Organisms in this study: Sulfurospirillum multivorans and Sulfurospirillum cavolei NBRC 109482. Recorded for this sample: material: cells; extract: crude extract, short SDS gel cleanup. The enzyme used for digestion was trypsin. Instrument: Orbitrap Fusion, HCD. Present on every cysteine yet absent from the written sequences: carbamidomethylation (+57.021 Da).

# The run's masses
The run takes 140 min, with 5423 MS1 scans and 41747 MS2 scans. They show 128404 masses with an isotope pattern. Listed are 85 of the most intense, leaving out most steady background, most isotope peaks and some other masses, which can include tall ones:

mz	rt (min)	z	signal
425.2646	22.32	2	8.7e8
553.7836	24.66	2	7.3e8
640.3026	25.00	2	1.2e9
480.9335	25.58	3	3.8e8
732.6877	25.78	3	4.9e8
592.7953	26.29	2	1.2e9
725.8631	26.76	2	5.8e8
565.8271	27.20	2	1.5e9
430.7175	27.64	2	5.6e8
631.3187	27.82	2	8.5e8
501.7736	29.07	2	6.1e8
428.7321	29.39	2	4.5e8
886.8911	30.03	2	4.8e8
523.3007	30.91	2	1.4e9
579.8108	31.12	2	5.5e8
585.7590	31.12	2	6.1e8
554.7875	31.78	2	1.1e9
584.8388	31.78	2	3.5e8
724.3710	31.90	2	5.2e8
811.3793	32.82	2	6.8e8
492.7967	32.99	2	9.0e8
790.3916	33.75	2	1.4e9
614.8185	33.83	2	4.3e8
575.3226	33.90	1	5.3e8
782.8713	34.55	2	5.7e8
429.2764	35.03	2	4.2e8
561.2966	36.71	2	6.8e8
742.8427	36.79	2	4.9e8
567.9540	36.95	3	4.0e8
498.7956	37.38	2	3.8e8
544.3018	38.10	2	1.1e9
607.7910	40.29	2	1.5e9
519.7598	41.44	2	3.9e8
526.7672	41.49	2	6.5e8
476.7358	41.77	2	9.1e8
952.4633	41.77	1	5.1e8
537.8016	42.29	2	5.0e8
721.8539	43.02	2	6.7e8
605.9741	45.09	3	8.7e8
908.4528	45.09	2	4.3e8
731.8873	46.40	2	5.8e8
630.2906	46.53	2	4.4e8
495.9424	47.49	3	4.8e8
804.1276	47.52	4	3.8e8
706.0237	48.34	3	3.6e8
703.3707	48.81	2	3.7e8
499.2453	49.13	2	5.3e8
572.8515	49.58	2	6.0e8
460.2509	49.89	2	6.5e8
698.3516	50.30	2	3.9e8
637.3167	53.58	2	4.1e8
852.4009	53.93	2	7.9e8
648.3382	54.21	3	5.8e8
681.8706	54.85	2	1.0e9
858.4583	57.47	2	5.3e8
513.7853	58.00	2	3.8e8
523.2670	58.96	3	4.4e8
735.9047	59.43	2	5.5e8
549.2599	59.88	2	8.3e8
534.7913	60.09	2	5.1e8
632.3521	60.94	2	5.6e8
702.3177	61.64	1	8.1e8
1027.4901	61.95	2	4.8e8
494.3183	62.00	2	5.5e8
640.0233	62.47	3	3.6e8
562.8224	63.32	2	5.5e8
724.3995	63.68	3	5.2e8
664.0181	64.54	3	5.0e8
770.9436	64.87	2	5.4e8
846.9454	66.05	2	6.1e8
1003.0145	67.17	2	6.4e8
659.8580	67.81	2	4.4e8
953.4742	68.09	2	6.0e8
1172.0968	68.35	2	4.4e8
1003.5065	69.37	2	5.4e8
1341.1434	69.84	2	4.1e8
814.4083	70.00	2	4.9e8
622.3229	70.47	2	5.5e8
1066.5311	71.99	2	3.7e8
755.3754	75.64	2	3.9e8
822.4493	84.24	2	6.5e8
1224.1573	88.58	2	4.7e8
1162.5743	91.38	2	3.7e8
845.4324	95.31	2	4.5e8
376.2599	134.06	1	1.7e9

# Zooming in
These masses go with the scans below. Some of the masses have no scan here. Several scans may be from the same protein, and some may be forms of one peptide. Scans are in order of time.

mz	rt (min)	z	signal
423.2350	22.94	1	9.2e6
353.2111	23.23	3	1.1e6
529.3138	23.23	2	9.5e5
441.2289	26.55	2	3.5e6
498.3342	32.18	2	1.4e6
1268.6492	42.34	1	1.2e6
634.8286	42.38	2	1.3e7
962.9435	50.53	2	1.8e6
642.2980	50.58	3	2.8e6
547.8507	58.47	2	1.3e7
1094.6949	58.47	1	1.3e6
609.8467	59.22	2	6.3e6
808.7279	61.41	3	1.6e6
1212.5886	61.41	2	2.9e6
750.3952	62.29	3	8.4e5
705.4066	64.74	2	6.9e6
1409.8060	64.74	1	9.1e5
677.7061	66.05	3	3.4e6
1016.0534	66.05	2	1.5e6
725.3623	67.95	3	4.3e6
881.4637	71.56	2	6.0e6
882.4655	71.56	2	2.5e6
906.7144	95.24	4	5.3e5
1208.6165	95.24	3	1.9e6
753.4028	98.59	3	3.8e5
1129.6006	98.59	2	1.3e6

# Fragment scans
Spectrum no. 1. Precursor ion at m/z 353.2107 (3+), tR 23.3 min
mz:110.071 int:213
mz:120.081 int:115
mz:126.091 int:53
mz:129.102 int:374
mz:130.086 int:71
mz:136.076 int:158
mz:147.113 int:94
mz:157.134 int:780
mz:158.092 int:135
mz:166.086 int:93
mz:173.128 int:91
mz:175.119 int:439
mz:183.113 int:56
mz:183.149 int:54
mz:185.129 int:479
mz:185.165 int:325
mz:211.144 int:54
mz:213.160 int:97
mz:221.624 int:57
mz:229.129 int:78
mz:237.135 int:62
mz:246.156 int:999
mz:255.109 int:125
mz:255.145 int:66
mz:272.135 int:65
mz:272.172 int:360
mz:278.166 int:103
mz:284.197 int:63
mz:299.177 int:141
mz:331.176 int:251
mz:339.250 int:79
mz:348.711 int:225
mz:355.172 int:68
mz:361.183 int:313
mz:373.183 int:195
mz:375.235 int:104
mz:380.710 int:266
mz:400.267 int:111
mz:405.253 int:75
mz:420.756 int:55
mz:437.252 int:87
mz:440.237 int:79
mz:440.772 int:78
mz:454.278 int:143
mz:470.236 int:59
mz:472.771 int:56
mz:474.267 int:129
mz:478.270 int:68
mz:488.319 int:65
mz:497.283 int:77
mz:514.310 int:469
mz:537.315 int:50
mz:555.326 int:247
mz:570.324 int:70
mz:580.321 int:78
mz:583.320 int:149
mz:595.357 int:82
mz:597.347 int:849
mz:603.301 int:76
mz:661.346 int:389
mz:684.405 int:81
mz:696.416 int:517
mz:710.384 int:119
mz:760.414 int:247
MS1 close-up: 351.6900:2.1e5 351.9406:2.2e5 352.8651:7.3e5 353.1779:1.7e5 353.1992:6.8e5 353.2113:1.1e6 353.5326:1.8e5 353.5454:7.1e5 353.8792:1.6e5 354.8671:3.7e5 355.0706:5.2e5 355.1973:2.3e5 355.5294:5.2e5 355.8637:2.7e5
Possible sequences: {"IALVM(ox)NKPR": "99%"}
From: GTPase Der (der, A0AA86E0G0)
Peak annotations:
a_2: 157.13
y_1-NH3: 158.09
y_1: 175.12
b_2: 185.13
y_2-NH3: 255.15
y_2: 272.17
int ALV: 284.20
y_5-CH4SO++: 299.18
y_5++: 331.18
y_6-CH4SO++: 348.71
y_6++: 380.71
y_3: 400.27
y_7-CH4SO++: 405.25
y_7++: 437.25
y_8-CH4SO++: 440.77
y_8++: 472.77
y_4-NH3: 497.28
y_4: 514.31
y_5-CH4SO: 597.35
y_5: 661.35
y_6-CH4SO: 696.42
y_6: 760.41

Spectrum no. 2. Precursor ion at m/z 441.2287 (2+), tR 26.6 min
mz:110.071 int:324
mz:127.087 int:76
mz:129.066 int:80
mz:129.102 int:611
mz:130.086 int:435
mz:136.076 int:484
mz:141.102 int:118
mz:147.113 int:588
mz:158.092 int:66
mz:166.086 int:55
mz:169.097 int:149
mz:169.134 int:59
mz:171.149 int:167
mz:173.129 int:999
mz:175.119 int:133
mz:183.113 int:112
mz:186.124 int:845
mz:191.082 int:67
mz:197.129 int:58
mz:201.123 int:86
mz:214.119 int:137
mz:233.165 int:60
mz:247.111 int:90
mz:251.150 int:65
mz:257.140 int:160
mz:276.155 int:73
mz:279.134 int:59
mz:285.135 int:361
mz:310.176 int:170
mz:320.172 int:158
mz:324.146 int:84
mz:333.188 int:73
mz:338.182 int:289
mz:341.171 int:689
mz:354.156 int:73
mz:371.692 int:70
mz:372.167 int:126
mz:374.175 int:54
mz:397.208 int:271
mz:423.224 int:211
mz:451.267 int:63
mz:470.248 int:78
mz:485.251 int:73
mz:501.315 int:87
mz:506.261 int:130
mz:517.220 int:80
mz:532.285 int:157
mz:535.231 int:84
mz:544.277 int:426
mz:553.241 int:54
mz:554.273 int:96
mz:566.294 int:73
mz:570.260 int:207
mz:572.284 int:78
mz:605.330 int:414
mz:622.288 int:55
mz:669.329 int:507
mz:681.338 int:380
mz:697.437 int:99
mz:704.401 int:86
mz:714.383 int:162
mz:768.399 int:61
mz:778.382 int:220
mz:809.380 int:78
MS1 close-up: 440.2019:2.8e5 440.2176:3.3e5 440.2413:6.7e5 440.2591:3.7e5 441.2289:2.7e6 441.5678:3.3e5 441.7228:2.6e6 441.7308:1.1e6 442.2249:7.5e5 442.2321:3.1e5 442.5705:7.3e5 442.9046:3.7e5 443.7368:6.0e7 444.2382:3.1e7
Possible sequences: {"SLHFSYK": "99%"}
From: GTPase Der (der, A0AA86E0G0)
Peak annotations:
H immonium: 110.07
y_1-H2O: 129.10
y_1-NH3: 130.09
Y immonium: 136.08
y_1: 147.11
a_2: 173.13
b_2-H2O: 183.11
b_2: 201.12
int LH: 251.15
int HF-CO: 257.14
int HF: 285.14
y_2: 310.18
b_3-H2O: 320.17
b_3: 338.18
y_5++: 341.17
int HFS-H2O: 354.16
int HFS: 372.17
y_3: 397.21
b_4: 485.25
int HFSY: 535.23
y_4: 544.28
b_5-H2O: 554.27
b_5: 572.28
y_5: 681.34

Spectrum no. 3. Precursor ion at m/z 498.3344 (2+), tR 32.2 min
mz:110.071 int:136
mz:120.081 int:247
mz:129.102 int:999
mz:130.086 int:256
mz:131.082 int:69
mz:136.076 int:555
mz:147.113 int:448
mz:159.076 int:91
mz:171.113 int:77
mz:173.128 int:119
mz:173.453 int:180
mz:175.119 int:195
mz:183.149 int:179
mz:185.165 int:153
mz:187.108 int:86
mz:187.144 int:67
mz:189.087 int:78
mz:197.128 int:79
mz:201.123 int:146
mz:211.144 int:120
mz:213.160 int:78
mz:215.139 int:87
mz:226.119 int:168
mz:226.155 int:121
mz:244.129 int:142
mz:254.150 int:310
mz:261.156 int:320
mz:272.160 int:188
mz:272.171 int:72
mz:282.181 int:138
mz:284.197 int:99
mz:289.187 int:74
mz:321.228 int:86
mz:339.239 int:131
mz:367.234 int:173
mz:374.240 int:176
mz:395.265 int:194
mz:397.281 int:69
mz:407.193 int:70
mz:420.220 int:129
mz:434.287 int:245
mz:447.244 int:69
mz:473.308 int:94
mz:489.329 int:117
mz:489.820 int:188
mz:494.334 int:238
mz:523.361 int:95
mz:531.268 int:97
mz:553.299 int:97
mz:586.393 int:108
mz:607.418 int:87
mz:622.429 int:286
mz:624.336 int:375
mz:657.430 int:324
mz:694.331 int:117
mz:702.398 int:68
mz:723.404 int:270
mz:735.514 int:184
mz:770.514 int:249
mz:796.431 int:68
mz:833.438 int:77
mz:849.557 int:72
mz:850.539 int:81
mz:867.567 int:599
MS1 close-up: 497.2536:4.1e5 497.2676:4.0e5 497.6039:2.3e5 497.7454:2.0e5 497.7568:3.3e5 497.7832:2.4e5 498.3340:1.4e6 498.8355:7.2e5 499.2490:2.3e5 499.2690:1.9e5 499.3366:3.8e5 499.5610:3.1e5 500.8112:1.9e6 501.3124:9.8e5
Possible sequences: {"KPIALVINK": "99%"}
From: GTPase Der (der, A0AA86E0G0)
Peak annotations:
y_1-H2O: 129.10
y_1-NH3: 130.09
y_1: 147.11
b_4-NH3++: 197.13
b_2: 226.16
y_2-NH3: 244.13
y_2: 261.16
int PIA: 282.18
int ALV: 284.20
b_3-H2O: 321.23
b_3: 339.24
y_3: 374.24
int PIAL: 395.27
int IALV: 397.28
y_8++: 434.29
y_4: 473.31
precursor-H2O++: 489.33
precursor-NH3++: 489.82
int PIALV: 494.33
b_5: 523.36
y_5: 586.39
int PIALVI: 607.42
b_6: 622.43
y_6: 657.43
b_7: 735.51
y_7: 770.51
b_8: 849.56
y_8-NH3: 850.54
y_8: 867.57
Likely interfering peptide: ASLVATYAAK, charge 2, m/z 497.78; its peaks: b_2 159.08, b_3 272.16, y_3 289.19, y_5 553.30, y_6 624.34, y_7 723.40

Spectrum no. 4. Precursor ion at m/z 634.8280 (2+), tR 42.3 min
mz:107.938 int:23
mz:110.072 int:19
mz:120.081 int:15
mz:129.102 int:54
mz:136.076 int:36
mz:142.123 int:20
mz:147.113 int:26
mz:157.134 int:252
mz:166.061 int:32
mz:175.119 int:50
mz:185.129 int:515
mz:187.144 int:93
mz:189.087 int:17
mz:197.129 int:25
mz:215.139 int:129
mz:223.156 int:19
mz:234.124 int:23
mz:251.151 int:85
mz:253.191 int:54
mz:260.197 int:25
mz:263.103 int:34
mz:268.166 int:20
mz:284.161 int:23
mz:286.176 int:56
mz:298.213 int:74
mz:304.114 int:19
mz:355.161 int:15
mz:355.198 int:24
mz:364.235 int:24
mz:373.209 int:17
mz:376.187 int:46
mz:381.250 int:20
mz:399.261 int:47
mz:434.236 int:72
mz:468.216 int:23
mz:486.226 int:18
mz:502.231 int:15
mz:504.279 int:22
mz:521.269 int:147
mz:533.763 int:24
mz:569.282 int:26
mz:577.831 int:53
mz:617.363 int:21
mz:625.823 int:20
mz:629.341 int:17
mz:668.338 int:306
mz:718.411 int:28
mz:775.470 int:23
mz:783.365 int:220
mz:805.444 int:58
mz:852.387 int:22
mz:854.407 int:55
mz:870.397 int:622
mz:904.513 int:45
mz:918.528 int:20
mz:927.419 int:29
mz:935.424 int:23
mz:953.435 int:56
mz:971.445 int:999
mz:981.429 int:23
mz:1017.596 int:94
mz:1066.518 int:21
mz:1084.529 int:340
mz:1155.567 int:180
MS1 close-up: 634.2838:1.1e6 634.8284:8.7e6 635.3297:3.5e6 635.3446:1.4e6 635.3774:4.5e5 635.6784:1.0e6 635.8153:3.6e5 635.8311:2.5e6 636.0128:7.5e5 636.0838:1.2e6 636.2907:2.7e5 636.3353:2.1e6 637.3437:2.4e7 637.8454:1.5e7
Possible sequences: {"IAITSDFSGTTR": "99%"}
From: GTPase Der (der, A0AA86E0G0)
Peak annotations:
F immonium: 120.08
a_2: 157.13
y_1: 175.12
b_2: 185.13
int IT-CO: 187.14
int TS: 189.09
int IT-H2O: 197.13
int IT: 215.14
int DF: 263.10
int AIT-H2O: 268.17
int AIT: 286.18
b_3: 298.21
int TSD: 304.11
int AITS: 373.21
b_4-H2O: 381.25
b_4: 399.26
y_4: 434.24
y_9++: 486.23
y_5: 521.27
y_10-H2O++: 533.76
y_11-H2O++: 569.28
precursor-H2O++: 625.82
y_6: 668.34
y_7: 783.37
y_8-H2O: 852.39
y_8: 870.40
y_9-H2O: 953.44
y_9: 971.45
y_10-H2O: 1066.52
y_10: 1084.53
y_11: 1155.57

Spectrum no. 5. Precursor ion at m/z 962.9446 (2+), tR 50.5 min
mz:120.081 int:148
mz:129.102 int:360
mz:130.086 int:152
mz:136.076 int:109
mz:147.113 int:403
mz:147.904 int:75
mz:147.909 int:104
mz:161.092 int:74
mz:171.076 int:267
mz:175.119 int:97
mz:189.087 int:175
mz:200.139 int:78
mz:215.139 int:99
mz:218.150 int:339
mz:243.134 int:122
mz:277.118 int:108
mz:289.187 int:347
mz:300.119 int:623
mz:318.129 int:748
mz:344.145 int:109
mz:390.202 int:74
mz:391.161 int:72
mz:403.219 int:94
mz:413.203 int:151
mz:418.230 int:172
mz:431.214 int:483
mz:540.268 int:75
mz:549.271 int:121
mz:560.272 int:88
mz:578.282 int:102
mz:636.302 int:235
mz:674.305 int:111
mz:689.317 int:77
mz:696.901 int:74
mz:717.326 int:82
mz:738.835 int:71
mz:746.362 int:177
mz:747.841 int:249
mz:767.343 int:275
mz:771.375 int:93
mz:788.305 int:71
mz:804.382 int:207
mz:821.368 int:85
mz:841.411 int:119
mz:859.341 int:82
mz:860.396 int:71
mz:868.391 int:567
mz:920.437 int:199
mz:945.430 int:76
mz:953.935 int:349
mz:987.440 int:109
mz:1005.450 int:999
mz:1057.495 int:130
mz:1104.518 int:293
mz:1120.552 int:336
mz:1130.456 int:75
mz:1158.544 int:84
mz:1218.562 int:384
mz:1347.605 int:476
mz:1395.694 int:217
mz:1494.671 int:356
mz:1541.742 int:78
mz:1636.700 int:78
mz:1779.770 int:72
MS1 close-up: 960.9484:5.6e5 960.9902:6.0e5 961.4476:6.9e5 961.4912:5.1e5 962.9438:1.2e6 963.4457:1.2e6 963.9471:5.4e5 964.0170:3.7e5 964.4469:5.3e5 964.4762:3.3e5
Possible sequences: {"STELFENVHTMSMEAAK": "99%"}
From: GTPase Der (der, A0AA86E0G0)
Peak annotations:
F immonium: 120.08
y_1-H2O: 129.10
y_1-NH3: 130.09
y_1: 147.11
a_2: 161.09
b_2-H2O: 171.08
b_2: 189.09
y_2-H2O: 200.14
int EL-CO: 215.14
y_2: 218.15
int EL: 243.13
int FE: 277.12
y_3: 289.19
b_3-H2O: 300.12
b_3: 318.13
int ELF: 390.20
int FEN: 391.16
a_4: 403.22
b_4-H2O: 413.20
y_4: 418.23
b_4: 431.21
y_5: 549.27
b_5-H2O: 560.27
b_5: 578.28
y_6: 636.30
y_12++: 674.31
b_6-H2O: 689.32
y_13-H2O++: 738.84
y_13++: 747.84
y_7: 767.34
y_14++: 804.38
b_7: 821.37
y_15-NH3++: 860.40
y_8: 868.39
b_8: 920.44
precursor-H2O++: 953.94
y_9-H2O: 987.44
y_9: 1005.45
b_9: 1057.50
y_10: 1104.52
b_10: 1158.54
y_11: 1218.56
y_12: 1347.61
y_13: 1494.67
b_14: 1636.70

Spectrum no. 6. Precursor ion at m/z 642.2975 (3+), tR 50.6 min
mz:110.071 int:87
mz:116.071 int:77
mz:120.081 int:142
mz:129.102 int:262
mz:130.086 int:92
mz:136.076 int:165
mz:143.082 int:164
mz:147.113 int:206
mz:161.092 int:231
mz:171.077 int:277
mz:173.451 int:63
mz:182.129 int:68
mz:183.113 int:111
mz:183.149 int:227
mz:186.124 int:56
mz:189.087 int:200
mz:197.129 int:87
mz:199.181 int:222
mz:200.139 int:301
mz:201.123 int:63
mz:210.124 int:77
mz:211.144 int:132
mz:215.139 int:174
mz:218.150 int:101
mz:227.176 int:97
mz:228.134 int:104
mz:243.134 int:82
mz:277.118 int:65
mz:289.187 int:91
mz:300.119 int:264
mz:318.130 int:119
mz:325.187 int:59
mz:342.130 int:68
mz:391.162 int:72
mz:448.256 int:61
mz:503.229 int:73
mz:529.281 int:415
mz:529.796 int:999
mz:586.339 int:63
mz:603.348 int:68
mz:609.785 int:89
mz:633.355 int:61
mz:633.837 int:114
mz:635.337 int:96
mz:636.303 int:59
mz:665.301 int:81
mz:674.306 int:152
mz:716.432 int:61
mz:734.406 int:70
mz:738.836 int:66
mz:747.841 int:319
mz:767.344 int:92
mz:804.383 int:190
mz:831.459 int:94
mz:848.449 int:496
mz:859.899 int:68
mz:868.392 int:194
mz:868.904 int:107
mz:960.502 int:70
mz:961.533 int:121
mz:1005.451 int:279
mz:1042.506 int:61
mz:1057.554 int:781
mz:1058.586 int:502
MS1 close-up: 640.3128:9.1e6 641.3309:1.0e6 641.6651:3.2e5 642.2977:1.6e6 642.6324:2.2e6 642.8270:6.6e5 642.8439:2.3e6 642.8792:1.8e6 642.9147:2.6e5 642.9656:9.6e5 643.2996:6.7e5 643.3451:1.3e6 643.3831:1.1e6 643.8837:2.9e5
Same neutral mass as scan 5, at another charge and at about the same time. Recurring here: scan 5's y_3, y_6, y_7, y_8, y_9, y_12++, y_13++ and y_14++.
Possible sequences: {"STELFENVHTMSMEAAK": "99%"}
From: GTPase Der (der, A0AA86E0G0)
Peak annotations:
H immonium: 110.07
F immonium: 120.08
y_1-H2O: 129.10
y_1-NH3: 130.09
y_1: 147.11
a_2: 161.09
b_2-H2O: 171.08
b_2: 189.09
y_2-H2O: 200.14
y_2-NH3: 201.12
y_2: 218.15
y_3: 289.19
b_3-H2O: 300.12
b_3: 318.13
int FEN: 391.16
y_9++: 503.23
y_11++: 609.79
y_6: 636.30
y_12-H2O++: 665.30
y_12++: 674.31
y_13-H2O++: 738.84
y_13++: 747.84
y_7: 767.34
y_14++: 804.38
y_15-H2O++: 859.90
y_8: 868.39
y_15++: 868.90
y_9: 1005.45

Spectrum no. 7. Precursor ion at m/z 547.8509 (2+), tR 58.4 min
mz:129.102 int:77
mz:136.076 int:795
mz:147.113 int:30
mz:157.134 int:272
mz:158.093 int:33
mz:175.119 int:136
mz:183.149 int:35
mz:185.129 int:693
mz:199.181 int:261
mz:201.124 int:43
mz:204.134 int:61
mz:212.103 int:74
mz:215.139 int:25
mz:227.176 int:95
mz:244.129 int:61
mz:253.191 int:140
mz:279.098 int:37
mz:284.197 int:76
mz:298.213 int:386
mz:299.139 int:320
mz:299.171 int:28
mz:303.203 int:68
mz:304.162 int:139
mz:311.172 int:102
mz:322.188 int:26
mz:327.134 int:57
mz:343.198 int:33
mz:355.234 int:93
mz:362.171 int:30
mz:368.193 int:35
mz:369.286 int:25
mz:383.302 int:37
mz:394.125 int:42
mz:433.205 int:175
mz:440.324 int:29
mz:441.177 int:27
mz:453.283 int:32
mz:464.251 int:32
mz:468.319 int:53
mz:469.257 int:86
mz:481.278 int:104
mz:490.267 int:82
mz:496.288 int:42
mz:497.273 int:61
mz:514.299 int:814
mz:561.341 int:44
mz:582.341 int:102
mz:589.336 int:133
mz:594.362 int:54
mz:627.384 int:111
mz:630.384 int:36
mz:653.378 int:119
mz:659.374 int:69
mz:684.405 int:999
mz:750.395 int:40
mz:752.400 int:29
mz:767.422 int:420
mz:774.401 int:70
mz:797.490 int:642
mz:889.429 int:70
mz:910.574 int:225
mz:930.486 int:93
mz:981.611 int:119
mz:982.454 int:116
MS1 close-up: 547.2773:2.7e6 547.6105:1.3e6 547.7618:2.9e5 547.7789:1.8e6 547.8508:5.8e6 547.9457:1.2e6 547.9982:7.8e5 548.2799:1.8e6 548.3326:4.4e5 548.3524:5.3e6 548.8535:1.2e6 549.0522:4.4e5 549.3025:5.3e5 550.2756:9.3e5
Possible sequences: {"IAIIGLPNVGK": "99%"}
From: GTPase Der (der, A0AA86E0G0)
Peak annotations:
y_1-H2O: 129.10
y_1: 147.11
a_2: 157.13
b_2: 185.13
int II-CO: 199.18
y_2: 204.13
int PN: 212.10
int II: 227.18
int IIG: 284.20
b_3: 298.21
y_3: 303.20
int PNV: 311.17
int AIIG: 355.23
int PNVG: 368.19
a_5: 440.32
b_5: 468.32
y_5-NH3: 497.27
y_5: 514.30
y_6: 627.38
y_7: 684.41
y_8: 797.49
y_9: 910.57
y_10: 981.61
Likely interfering peptide: YYNALFFR, charge 2, m/z 547.28; its peaks: y_1 175.12, y_2 322.19, b_2 327.13, b_3 441.18, y_3 469.26, y_4 582.34, y_5 653.38, y_6 767.42, y_7 930.49

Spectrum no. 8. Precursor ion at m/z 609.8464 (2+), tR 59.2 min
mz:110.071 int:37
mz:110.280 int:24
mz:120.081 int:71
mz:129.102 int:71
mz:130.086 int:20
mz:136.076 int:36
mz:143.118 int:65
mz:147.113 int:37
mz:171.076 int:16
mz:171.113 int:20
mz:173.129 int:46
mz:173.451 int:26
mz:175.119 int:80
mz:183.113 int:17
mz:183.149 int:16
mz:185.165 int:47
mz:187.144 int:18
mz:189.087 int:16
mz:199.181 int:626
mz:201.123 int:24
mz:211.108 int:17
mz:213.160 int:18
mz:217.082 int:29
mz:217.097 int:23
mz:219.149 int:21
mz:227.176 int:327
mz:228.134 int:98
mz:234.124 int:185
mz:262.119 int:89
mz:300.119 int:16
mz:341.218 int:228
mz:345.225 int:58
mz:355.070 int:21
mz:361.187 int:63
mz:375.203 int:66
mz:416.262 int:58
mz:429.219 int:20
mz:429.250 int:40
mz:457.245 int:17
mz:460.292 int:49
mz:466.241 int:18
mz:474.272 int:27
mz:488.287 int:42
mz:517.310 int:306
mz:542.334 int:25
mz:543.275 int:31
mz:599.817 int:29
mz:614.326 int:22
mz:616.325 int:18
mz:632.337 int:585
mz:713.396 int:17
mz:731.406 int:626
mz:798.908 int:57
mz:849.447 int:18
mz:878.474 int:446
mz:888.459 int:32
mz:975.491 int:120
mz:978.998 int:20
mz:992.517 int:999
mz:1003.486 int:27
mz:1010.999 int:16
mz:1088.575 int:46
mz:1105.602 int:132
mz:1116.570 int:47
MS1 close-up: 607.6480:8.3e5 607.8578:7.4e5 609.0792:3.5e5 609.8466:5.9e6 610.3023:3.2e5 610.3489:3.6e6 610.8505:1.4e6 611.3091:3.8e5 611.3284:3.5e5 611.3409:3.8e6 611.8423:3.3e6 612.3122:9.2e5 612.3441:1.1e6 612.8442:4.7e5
Possible sequences: {"ILNFVDTAGLR": "80%", "IINFVDTAGLR": "15%"}
I/L variants: identical fragment masses.
From: GTPase Der (der, A0AA86E0G0)
Peak annotations (best match):
F immonium: 120.08
int GL-CO: 143.12
int GL: 171.11
y_1: 175.12
int DT-CO: 189.09
a_2: 199.18
int DT: 217.08
b_2: 227.18
int LN: 228.13
int NF-CO: 234.12
int NF: 262.12
b_3: 341.22
y_3: 345.23
int NFV: 361.19
int LNF: 375.20
y_4: 416.26
a_4: 460.29
int LNFV: 474.27
b_4: 488.29
y_5: 517.31
y_6-H2O: 614.33
y_6: 632.34
y_7-H2O: 713.40
y_7: 731.41
y_8: 878.47
y_9-NH3: 975.49
y_9: 992.52
y_10-NH3: 1088.58
y_10: 1105.60

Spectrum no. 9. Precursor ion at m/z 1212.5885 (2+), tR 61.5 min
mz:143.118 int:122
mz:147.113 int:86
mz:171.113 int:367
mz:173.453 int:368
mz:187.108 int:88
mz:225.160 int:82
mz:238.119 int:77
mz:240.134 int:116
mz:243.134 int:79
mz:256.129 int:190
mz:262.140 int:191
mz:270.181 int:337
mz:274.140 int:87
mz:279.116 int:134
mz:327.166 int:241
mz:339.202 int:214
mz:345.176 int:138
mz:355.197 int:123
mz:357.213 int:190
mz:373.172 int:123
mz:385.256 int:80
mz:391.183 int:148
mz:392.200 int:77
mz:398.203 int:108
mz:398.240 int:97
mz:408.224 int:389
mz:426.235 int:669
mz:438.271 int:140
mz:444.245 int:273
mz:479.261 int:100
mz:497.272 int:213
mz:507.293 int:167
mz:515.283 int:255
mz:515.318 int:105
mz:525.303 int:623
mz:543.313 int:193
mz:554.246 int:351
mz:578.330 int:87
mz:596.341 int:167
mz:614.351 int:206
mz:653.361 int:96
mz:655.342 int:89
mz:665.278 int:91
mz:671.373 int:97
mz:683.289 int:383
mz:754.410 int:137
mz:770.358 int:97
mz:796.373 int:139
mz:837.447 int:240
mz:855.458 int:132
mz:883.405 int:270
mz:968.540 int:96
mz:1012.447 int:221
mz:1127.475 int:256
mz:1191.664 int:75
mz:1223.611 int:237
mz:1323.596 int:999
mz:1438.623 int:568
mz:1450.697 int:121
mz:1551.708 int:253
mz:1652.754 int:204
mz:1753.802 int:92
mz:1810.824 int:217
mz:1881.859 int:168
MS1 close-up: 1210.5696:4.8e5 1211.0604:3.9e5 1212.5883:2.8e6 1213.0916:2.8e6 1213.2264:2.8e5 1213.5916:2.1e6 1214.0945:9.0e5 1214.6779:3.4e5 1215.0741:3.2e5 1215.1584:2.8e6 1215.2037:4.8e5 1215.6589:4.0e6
Possible sequences: {"AVVSSVAGTTIDPVDESIEYEDK": "99%"}
From: GTPase Der (der, A0AA86E0G0)
Peak annotations:
a_2: 143.12
y_1: 147.11
b_2: 171.11
int VS: 187.11
int IE: 243.13
int VSS-H2O: 256.13
y_2: 262.14
b_3: 270.18
int VSS: 274.14
b_4-H2O: 339.20
int SSVA: 345.18
b_4: 357.21
y_3-H2O: 373.17
y_3: 391.18
b_5-H2O: 426.24
b_5: 444.25
a_6: 515.32
b_6-H2O: 525.30
b_6: 543.31
y_4: 554.25
b_7-H2O: 596.34
b_7: 614.35
b_8-H2O: 653.36
y_5-H2O: 665.28
b_8: 671.37
y_5: 683.29
b_9-H2O: 754.41
y_6: 796.37
b_10-H2O: 855.46
y_7: 883.41
b_11-H2O: 968.54
y_8: 1012.45
y_9: 1127.48
y_11: 1323.60
y_12: 1438.62
y_13: 1551.71
y_14: 1652.75
y_15: 1753.80
y_16: 1810.82
y_17: 1881.86

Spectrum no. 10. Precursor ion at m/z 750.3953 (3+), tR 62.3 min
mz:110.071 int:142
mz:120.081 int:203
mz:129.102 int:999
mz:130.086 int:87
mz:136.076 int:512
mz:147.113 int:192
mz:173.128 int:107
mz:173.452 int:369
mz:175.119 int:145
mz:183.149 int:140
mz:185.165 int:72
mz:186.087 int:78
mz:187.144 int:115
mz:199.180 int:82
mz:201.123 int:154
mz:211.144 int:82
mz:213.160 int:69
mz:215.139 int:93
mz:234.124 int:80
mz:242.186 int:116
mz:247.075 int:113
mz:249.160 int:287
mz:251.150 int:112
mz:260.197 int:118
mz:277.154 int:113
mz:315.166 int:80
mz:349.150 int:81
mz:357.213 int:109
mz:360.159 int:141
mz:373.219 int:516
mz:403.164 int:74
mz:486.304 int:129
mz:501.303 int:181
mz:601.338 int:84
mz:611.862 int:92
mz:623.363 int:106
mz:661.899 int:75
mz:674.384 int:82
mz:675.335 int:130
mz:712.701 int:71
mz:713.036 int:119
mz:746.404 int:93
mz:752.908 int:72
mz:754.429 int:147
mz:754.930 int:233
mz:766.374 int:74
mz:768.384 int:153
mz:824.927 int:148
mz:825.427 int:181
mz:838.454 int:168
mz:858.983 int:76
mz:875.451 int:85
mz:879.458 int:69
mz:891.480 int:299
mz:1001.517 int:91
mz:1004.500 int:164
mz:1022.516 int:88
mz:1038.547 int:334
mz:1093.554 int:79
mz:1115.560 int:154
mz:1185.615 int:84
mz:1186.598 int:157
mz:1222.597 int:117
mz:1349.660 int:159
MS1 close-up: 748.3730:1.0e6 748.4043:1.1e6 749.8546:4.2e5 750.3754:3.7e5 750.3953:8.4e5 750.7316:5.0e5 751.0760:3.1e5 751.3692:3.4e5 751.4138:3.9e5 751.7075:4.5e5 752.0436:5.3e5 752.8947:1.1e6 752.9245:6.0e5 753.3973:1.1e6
Possible sequences: {"IKDMILSVYANYSQHIPTR": "99%"}
From: GTPase Der (der, A0AA86E0G0)
Peak annotations:
H immonium: 110.07
Y immonium: 136.08
y_1: 175.12
b_2: 242.19
int YAN: 349.15
b_3: 357.21
int DMI: 360.16
y_3: 373.22
y_4: 486.30
b_5: 601.34
y_5: 623.36
y_11++: 675.34
y_18+++: 712.70
y_18+++ iso1: 713.04
y_13++: 768.38
y_14++: 824.93
y_14++ iso1: 825.43
y_7: 838.45
y_8: 1001.52
y_17++: 1004.50
y_9: 1115.56
y_10: 1186.60
y_11: 1349.66

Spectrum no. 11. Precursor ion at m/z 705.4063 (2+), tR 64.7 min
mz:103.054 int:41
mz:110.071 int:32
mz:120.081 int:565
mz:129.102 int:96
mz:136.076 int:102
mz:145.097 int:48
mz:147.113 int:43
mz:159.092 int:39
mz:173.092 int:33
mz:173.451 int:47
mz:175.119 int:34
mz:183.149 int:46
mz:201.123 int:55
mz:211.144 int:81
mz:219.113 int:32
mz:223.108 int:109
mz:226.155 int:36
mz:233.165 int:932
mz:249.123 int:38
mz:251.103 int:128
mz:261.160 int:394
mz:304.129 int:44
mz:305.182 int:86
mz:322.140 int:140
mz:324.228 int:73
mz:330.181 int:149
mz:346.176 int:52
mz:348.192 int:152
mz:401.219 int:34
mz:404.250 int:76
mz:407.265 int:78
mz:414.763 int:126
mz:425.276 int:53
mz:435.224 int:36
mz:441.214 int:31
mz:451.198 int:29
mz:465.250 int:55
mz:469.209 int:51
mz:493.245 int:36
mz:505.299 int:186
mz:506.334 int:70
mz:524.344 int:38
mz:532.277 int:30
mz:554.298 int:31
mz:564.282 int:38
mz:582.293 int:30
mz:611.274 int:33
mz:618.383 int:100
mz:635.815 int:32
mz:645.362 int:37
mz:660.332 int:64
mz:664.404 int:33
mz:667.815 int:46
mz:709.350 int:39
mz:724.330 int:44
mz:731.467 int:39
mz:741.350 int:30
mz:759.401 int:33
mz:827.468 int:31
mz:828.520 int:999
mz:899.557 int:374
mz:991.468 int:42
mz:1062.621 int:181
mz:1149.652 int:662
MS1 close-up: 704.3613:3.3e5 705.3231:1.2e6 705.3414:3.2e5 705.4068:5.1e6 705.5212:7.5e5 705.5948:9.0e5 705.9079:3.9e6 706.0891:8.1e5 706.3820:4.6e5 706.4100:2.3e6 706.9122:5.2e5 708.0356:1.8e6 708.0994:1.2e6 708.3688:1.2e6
Possible sequences: {"FLSYAPLITVSAK": "99%"}
From: GTPase Der (der, A0AA86E0G0)
Peak annotations:
F immonium: 120.08
y_1-H2O: 129.10
Y immonium: 136.08
y_1: 147.11
int PL-CO: 183.15
y_2-NH3: 201.12
int PL: 211.14
int SY-CO: 223.11
a_2: 233.17
int SY: 251.10
b_2: 261.16
int SYA-H2O: 304.13
y_3: 305.18
int SYA: 322.14
int PLI: 324.23
b_3-H2O: 330.18
b_3: 348.19
y_4: 404.25
y_8++: 414.76
int PLIT: 425.28
int LSYA: 435.22
b_4-H2O: 493.25
y_5: 505.30
int PLITV: 524.34
a_5: 554.30
b_5-H2O: 564.28
b_5: 582.29
y_6: 618.38
y_7: 731.47
y_8: 828.52
y_9: 899.56
y_10: 1062.62
y_11: 1149.65

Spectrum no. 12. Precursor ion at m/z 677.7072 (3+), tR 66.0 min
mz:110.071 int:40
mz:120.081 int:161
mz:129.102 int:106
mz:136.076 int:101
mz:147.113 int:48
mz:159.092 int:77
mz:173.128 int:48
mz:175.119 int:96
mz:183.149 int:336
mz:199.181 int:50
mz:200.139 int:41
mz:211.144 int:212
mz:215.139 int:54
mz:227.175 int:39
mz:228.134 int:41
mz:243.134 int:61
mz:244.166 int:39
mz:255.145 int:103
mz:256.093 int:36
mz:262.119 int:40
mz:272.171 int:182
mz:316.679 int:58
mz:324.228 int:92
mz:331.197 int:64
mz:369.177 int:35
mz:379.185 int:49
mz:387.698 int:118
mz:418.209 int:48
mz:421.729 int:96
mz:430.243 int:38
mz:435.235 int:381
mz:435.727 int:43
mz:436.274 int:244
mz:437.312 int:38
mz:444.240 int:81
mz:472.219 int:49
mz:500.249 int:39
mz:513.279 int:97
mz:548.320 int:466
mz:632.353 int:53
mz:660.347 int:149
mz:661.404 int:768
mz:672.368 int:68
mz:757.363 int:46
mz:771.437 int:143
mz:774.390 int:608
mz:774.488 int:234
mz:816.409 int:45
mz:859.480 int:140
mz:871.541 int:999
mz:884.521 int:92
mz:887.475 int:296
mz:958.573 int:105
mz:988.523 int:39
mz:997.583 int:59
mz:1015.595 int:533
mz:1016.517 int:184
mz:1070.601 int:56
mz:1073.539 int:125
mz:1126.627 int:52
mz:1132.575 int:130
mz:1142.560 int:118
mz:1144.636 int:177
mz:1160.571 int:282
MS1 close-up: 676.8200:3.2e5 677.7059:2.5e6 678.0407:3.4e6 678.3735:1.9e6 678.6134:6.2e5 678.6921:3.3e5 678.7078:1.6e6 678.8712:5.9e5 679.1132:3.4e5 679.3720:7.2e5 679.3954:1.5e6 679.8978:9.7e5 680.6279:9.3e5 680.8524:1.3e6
Possible sequences: {"LRENFNLEGSPILLYPR": "99%"}
From: GTPase Der (der, A0AA86E0G0)
Peak annotations:
F immonium: 120.08
Y immonium: 136.08
y_1: 175.12
int PI-CO: 183.15
int IL-CO: 199.18
int NL-CO: 200.14
int PI: 211.14
int LE-CO: 215.14
int IL: 227.18
int NL: 228.13
int LE: 243.13
y_2-NH3: 255.15
int NF: 262.12
y_2: 272.17
int PIL: 324.23
b_6-NH3++: 379.19
b_6++: 387.70
y_3-NH3: 418.21
y_3: 435.24
b_7-NH3++: 435.73
y_7++: 436.27
int PILL: 437.31
b_7++: 444.24
b_8-NH3++: 500.25
b_4: 513.28
y_4: 548.32
a_5: 632.35
b_5: 660.35
y_5: 661.40
b_6-NH3: 757.36
b_6: 774.39
y_6: 774.49
a_7: 859.48
y_7: 871.54
b_7: 887.48
y_8: 958.57
a_8: 988.52
y_9-H2O: 997.58
y_9: 1015.60
b_8: 1016.52
b_9: 1073.54
y_10-H2O: 1126.63
a_10: 1132.58
b_10-H2O: 1142.56
y_10: 1144.64
b_10: 1160.57

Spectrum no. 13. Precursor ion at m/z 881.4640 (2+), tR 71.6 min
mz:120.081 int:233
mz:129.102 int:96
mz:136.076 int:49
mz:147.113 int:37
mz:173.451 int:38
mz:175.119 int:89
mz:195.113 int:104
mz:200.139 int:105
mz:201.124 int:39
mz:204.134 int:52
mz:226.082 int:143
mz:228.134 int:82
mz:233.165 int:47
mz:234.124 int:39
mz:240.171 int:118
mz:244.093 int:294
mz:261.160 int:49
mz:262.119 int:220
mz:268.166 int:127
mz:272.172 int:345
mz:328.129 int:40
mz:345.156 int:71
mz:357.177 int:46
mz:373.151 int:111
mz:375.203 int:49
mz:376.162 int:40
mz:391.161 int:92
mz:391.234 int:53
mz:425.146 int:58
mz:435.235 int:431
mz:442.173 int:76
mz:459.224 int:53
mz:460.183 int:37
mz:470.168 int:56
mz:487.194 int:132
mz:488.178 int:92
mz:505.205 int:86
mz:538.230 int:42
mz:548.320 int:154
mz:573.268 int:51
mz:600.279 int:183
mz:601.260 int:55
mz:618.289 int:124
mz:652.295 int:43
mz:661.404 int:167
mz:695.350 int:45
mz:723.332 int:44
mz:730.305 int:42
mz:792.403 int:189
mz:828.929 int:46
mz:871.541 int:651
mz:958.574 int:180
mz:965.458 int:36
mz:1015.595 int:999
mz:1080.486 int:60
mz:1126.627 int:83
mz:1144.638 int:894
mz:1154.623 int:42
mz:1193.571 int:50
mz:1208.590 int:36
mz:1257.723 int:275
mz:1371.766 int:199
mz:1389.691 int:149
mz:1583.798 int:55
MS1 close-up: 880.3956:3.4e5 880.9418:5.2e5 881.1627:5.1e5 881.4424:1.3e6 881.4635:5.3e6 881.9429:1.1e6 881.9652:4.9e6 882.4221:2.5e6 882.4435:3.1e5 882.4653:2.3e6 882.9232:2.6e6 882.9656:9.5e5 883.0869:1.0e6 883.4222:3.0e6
Against scan 12, this peptide measures about 269.19 Da lighter. Shared peaks include that scan's y_2, y_3, y_4, y_5, y_7, y_8, y_9 and y_10. Moved by the same mass: that scan's b_4 to 244.09 (b_2 here), b_5 to 391.16 (b_3 here), b_6 to 505.21 (b_4 here), b_7 to 618.29 (b_5 here).
Possible sequences: {"ENFNLEGSPILLYPR": "99%"}
From: GTPase Der (der, A0AA86E0G0)
Peak annotations:
F immonium: 120.08
Y immonium: 136.08
y_1: 175.12
int NL-CO: 200.14
b_2-H2O: 226.08
int NL: 228.13
int NF-CO: 234.12
b_2: 244.09
int NF: 262.12
y_2: 272.17
int NLE: 357.18
b_3-H2O: 373.15
int FNL: 375.20
int NFN: 376.16
b_3: 391.16
y_3: 435.24
b_4-H2O: 487.19
b_4-NH3: 488.18
b_4: 505.21
y_4: 548.32
b_5-H2O: 600.28
b_5-NH3: 601.26
b_5: 618.29
y_5: 661.40
b_6-NH3: 730.31
y_7: 871.54
y_8: 958.57
y_9: 1015.60
y_10-H2O: 1126.63
y_10: 1144.64
y_11: 1257.72
y_12: 1371.77

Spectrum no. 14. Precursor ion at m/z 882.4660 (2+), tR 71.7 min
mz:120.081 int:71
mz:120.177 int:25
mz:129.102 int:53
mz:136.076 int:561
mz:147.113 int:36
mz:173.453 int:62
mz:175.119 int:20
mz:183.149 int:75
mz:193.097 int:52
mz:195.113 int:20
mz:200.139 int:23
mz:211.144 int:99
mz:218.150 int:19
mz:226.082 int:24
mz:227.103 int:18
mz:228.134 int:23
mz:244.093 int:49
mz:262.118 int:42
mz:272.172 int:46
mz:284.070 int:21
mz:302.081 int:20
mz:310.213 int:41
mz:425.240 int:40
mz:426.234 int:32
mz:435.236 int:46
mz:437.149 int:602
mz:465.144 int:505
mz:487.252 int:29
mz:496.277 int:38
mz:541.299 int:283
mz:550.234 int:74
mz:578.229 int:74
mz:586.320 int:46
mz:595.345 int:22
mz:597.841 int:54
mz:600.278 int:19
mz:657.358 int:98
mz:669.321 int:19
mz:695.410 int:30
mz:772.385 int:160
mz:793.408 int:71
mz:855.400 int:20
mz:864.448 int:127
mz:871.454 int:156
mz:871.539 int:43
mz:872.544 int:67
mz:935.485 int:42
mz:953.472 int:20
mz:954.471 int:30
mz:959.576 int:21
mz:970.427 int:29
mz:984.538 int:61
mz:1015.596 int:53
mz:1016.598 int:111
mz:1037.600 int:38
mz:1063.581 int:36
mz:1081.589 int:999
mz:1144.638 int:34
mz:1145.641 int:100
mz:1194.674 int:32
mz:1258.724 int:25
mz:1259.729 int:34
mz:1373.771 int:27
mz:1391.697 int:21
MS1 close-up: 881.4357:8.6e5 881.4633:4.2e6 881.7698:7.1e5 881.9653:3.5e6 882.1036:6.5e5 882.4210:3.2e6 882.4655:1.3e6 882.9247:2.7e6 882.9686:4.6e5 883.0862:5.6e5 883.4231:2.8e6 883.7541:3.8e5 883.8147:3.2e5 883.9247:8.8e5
Possible sequences: {"ENFNLEGSPILLYPR as its M+2 isotope": "60%"}
From: GTPase Der (der, A0AA86E0G0), if the peptide is right
Peak annotations:
F immonium: 120.08
Y immonium: 136.08
y_1: 175.12
b_2-H2O: 226.08
b_2: 244.09
y_2: 272.17
y_3: 435.24
b_5-H2O: 600.28
y_7: 871.54
y_7 iso1: 872.54
b_9-H2O: 970.43
y_9: 1015.60
y_9 iso1: 1016.60
y_10: 1144.64
y_10 iso1: 1145.64

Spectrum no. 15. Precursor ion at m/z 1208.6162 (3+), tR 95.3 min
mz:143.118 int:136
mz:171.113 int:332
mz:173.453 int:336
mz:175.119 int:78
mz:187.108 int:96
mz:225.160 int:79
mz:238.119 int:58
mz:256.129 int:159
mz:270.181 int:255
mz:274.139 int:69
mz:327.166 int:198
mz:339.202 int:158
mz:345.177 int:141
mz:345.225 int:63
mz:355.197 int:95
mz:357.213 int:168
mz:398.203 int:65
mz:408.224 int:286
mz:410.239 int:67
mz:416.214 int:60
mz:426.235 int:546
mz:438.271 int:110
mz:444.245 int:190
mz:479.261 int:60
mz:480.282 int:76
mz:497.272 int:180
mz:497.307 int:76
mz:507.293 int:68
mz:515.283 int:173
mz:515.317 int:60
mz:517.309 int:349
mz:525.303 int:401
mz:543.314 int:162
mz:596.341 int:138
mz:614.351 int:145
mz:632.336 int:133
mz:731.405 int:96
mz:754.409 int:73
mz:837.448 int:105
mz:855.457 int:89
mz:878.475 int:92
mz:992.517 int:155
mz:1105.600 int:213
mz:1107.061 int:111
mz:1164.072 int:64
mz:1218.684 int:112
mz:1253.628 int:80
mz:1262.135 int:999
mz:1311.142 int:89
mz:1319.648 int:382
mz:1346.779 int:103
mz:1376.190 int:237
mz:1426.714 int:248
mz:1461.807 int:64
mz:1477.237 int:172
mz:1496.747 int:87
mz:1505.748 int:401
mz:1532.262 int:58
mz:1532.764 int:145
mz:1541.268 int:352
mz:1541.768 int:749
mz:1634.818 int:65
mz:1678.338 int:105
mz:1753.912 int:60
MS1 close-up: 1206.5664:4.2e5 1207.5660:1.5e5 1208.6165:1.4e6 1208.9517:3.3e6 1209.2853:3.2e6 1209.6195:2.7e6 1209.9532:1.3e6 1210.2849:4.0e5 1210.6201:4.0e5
Compared with scan 9, the neutral mass is about 1199.66 Da heavier. Shared peaks include that scan's b_2, b_3, b_4, b_5, b_6 and b_7. Moved by the same mass: that scan's y_1 to 1346.78 (y_12 here), y_2 to 1461.81 (y_13 here), y_4 to 1753.91 (y_15 here).
Possible sequences: {"AVVSSVAGTTIDPVDESIEYEDKILNFVDTAGLR": "99%"}
From: GTPase Der (der, A0AA86E0G0)
Peak annotations:
a_2: 143.12
b_2: 171.11
y_1: 175.12
int VS: 187.11
int VSS-H2O: 256.13
b_3: 270.18
int VSS: 274.14
b_4-H2O: 339.20
int SSVA: 345.18
y_3: 345.23
b_4: 357.21
b_5-H2O: 426.24
b_5: 444.25
a_6: 515.32
y_5: 517.31
b_6-H2O: 525.30
b_6: 543.31
b_7-H2O: 596.34
b_7: 614.35
y_6: 632.34
y_7: 731.41
b_9-H2O: 754.41
b_10-H2O: 855.46
y_8: 878.48
y_9: 992.52
y_10: 1105.60
y_20++: 1164.07
y_11: 1218.68
y_22-NH3++: 1253.63
y_22++: 1262.14
y_23-NH3++: 1311.14
y_23++: 1319.65
y_12: 1346.78
y_24++: 1376.19
y_25++: 1426.71
y_13: 1461.81
y_26++: 1477.24
b_28++: 1496.75
y_27++: 1505.75
y_28-H2O++: 1532.26
y_28-NH3++: 1532.76
y_28++: 1541.27
b_16: 1541.77
y_15: 1753.91

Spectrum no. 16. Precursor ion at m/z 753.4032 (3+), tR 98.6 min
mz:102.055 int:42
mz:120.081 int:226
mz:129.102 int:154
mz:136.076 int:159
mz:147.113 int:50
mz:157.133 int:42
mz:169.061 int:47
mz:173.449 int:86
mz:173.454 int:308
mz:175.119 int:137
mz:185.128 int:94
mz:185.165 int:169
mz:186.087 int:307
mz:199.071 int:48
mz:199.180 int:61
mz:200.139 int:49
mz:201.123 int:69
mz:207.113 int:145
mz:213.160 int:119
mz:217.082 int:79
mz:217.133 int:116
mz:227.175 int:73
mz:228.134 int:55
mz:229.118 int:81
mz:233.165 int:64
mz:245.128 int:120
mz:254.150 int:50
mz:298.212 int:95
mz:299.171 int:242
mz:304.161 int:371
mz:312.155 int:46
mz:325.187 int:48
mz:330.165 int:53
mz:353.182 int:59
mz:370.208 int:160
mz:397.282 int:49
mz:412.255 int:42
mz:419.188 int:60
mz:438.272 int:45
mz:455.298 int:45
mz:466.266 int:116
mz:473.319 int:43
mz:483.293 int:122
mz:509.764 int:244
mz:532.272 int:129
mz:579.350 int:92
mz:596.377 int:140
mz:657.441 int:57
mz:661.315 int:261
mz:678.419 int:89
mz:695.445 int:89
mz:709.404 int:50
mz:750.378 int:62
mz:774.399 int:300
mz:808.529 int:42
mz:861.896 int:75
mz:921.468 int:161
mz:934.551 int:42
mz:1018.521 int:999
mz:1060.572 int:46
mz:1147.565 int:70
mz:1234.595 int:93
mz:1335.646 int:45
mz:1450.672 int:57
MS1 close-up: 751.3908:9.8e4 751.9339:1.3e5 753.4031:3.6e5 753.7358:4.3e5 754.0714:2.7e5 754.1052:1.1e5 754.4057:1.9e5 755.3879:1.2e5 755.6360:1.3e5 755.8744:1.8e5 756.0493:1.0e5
Possible sequences: {"ANIALLVLDTSEPFLELDER": "99%"}
From: GTPase Der (der, A0AA86E0G0)
Peak annotations:
E immonium: 102.06
F immonium: 120.08
int IA-CO: 157.13
b_2-NH3: 169.06
y_1: 175.12
int IA: 185.13
int LV-CO: 185.17
b_2: 186.09
int DT-H2O: 199.07
int LL-CO: 199.18
int NI-CO: 200.14
int LD-CO: 201.12
int LV: 213.16
int DT: 217.08
int PF-CO: 217.13
int LL: 227.18
int NI: 228.13
int LD: 229.12
int PF: 245.13
int IAL: 298.21
b_3: 299.17
y_2: 304.16
int LDT-H2O: 312.16
int LDT: 330.17
b_4-NH3: 353.18
b_4: 370.21
int ALLV: 397.28
int NIAL: 412.26
y_3: 419.19
a_5: 455.30
b_5-NH3: 466.27
b_5: 483.29
y_8++: 509.76
y_4: 532.27
b_6-NH3: 579.35
b_6: 596.38
y_5: 661.32
b_7-NH3: 678.42
b_7: 695.45
y_6: 774.40
b_8: 808.53
y_7: 921.47
y_8: 1018.52
y_9: 1147.57
y_10: 1234.60
y_11: 1335.65
y_12: 1450.67

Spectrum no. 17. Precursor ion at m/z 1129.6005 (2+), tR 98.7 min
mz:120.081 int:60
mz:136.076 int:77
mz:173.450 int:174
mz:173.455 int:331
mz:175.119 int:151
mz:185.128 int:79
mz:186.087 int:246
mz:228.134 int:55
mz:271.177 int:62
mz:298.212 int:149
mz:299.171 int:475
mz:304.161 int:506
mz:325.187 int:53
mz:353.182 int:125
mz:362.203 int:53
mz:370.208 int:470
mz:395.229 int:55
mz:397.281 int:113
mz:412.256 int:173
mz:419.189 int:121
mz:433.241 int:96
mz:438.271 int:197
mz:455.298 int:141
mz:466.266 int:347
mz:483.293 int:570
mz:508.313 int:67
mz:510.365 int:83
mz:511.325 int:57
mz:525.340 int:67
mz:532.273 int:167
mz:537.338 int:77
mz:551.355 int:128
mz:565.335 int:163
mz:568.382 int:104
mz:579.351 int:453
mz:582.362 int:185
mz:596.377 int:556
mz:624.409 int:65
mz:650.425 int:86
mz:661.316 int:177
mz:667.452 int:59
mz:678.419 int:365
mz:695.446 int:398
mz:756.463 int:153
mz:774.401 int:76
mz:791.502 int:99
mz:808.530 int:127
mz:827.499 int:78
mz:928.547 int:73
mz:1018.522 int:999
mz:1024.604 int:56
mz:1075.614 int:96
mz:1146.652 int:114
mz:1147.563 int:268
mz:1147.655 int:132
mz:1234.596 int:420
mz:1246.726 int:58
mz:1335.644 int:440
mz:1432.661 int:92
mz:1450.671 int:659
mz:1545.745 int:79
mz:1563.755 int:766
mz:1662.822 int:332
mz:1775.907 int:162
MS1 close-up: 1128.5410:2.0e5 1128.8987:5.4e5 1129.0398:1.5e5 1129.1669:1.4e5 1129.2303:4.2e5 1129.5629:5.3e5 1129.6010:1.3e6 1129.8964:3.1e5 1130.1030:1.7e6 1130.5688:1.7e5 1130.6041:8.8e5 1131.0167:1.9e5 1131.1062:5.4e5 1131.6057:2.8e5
The same neutral mass as scan 16, at another charge and at about the same time. Shared peaks include that scan's y_4, y_5, y_6, y_8, y_9, y_10, y_11 and y_12.
Possible sequences: {"ANIALLVLDTSEPFLELDER": "98%"}
From: GTPase Der (der, A0AA86E0G0)
Peak annotations:
F immonium: 120.08
y_1: 175.12
int IA: 185.13
b_2: 186.09
int NI: 228.13
a_3: 271.18
int IAL: 298.21
b_3: 299.17
y_2: 304.16
b_4-NH3: 353.18
b_4: 370.21
int ALLV: 397.28
int NIAL: 412.26
y_3: 419.19
a_5: 455.30
b_5-NH3: 466.27
b_5: 483.29
y_4: 532.27
a_6: 568.38
b_6-NH3: 579.35
b_6: 596.38
y_5: 661.32
a_7: 667.45
b_7-NH3: 678.42
b_7: 695.45
y_6: 774.40
b_8-NH3: 791.50
b_8: 808.53
y_8: 1018.52
b_10: 1024.60
y_9: 1147.56
y_10: 1234.60
y_11: 1335.64
y_12-H2O: 1432.66
y_12: 1450.67
y_13-H2O: 1545.75
y_13: 1563.76
y_14: 1662.82
y_15: 1775.91
Likely interfering peptide: TAYTSVSSDDNVILGMGNGAGGAVAFTAPLIAGASK, charge 3, m/z 1128.57; its peaks: y_4 362.20, y_5 433.24, y_8 756.46, y_9 827.50, y_10 928.55, y_11 1075.61, y_12 1146.65

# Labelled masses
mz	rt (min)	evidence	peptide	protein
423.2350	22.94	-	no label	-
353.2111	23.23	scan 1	IALVM(ox)NKPR	der
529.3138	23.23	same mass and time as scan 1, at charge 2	IALVM(ox)NKPR	der
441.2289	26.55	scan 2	SLHFSYK	der
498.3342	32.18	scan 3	KPIALVINK	der
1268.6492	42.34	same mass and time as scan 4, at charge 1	IAITSDFSGTTR	der
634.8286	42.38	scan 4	IAITSDFSGTTR	der
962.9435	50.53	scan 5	STELFENVHTMSMEAAK	der
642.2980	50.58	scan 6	STELFENVHTMSMEAAK	der
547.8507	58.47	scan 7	IAIIGLPNVGK	der
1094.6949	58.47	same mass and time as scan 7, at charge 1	IAIIGLPNVGK	der
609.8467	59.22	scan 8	ILNFVDTAGLR (I or L uncertain)	der
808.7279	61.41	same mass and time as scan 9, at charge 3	AVVSSVAGTTIDPVDESIEYEDK	der
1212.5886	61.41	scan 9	AVVSSVAGTTIDPVDESIEYEDK	der
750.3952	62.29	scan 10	IKDMILSVYANYSQHIPTR	der
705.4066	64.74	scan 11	FLSYAPLITVSAK	der
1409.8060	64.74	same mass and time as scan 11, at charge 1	FLSYAPLITVSAK	der
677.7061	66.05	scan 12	LRENFNLEGSPILLYPR	der
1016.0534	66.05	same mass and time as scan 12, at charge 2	LRENFNLEGSPILLYPR	der
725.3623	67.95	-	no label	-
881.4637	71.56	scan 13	ENFNLEGSPILLYPR	der
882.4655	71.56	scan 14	ENFNLEGSPILLYPR as its M+2 isotope (uncertain)	der, if the peptide is right
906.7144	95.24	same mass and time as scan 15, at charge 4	AVVSSVAGTTIDPVDESIEYEDKILNFVDTAGLR	der
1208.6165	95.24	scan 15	AVVSSVAGTTIDPVDESIEYEDKILNFVDTAGLR	der
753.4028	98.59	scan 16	ANIALLVLDTSEPFLELDER	der
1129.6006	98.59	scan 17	ANIALLVLDTSEPFLELDER	der

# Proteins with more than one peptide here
- Scans 1, 2, 3, 4, 5, 6, 7, 8, 9, 10, 11, 12, 13, 15, 16 and 17: 14 peptides of GTPase Der (der, A0AA86E0G0). These scans cover residues 4-14, 26-37, 62-78, 109-117, 240-273, 296-315, 354-366, 374-392, 430-445 and 452-468 of its 484 residues. Scan 14 may belong here too.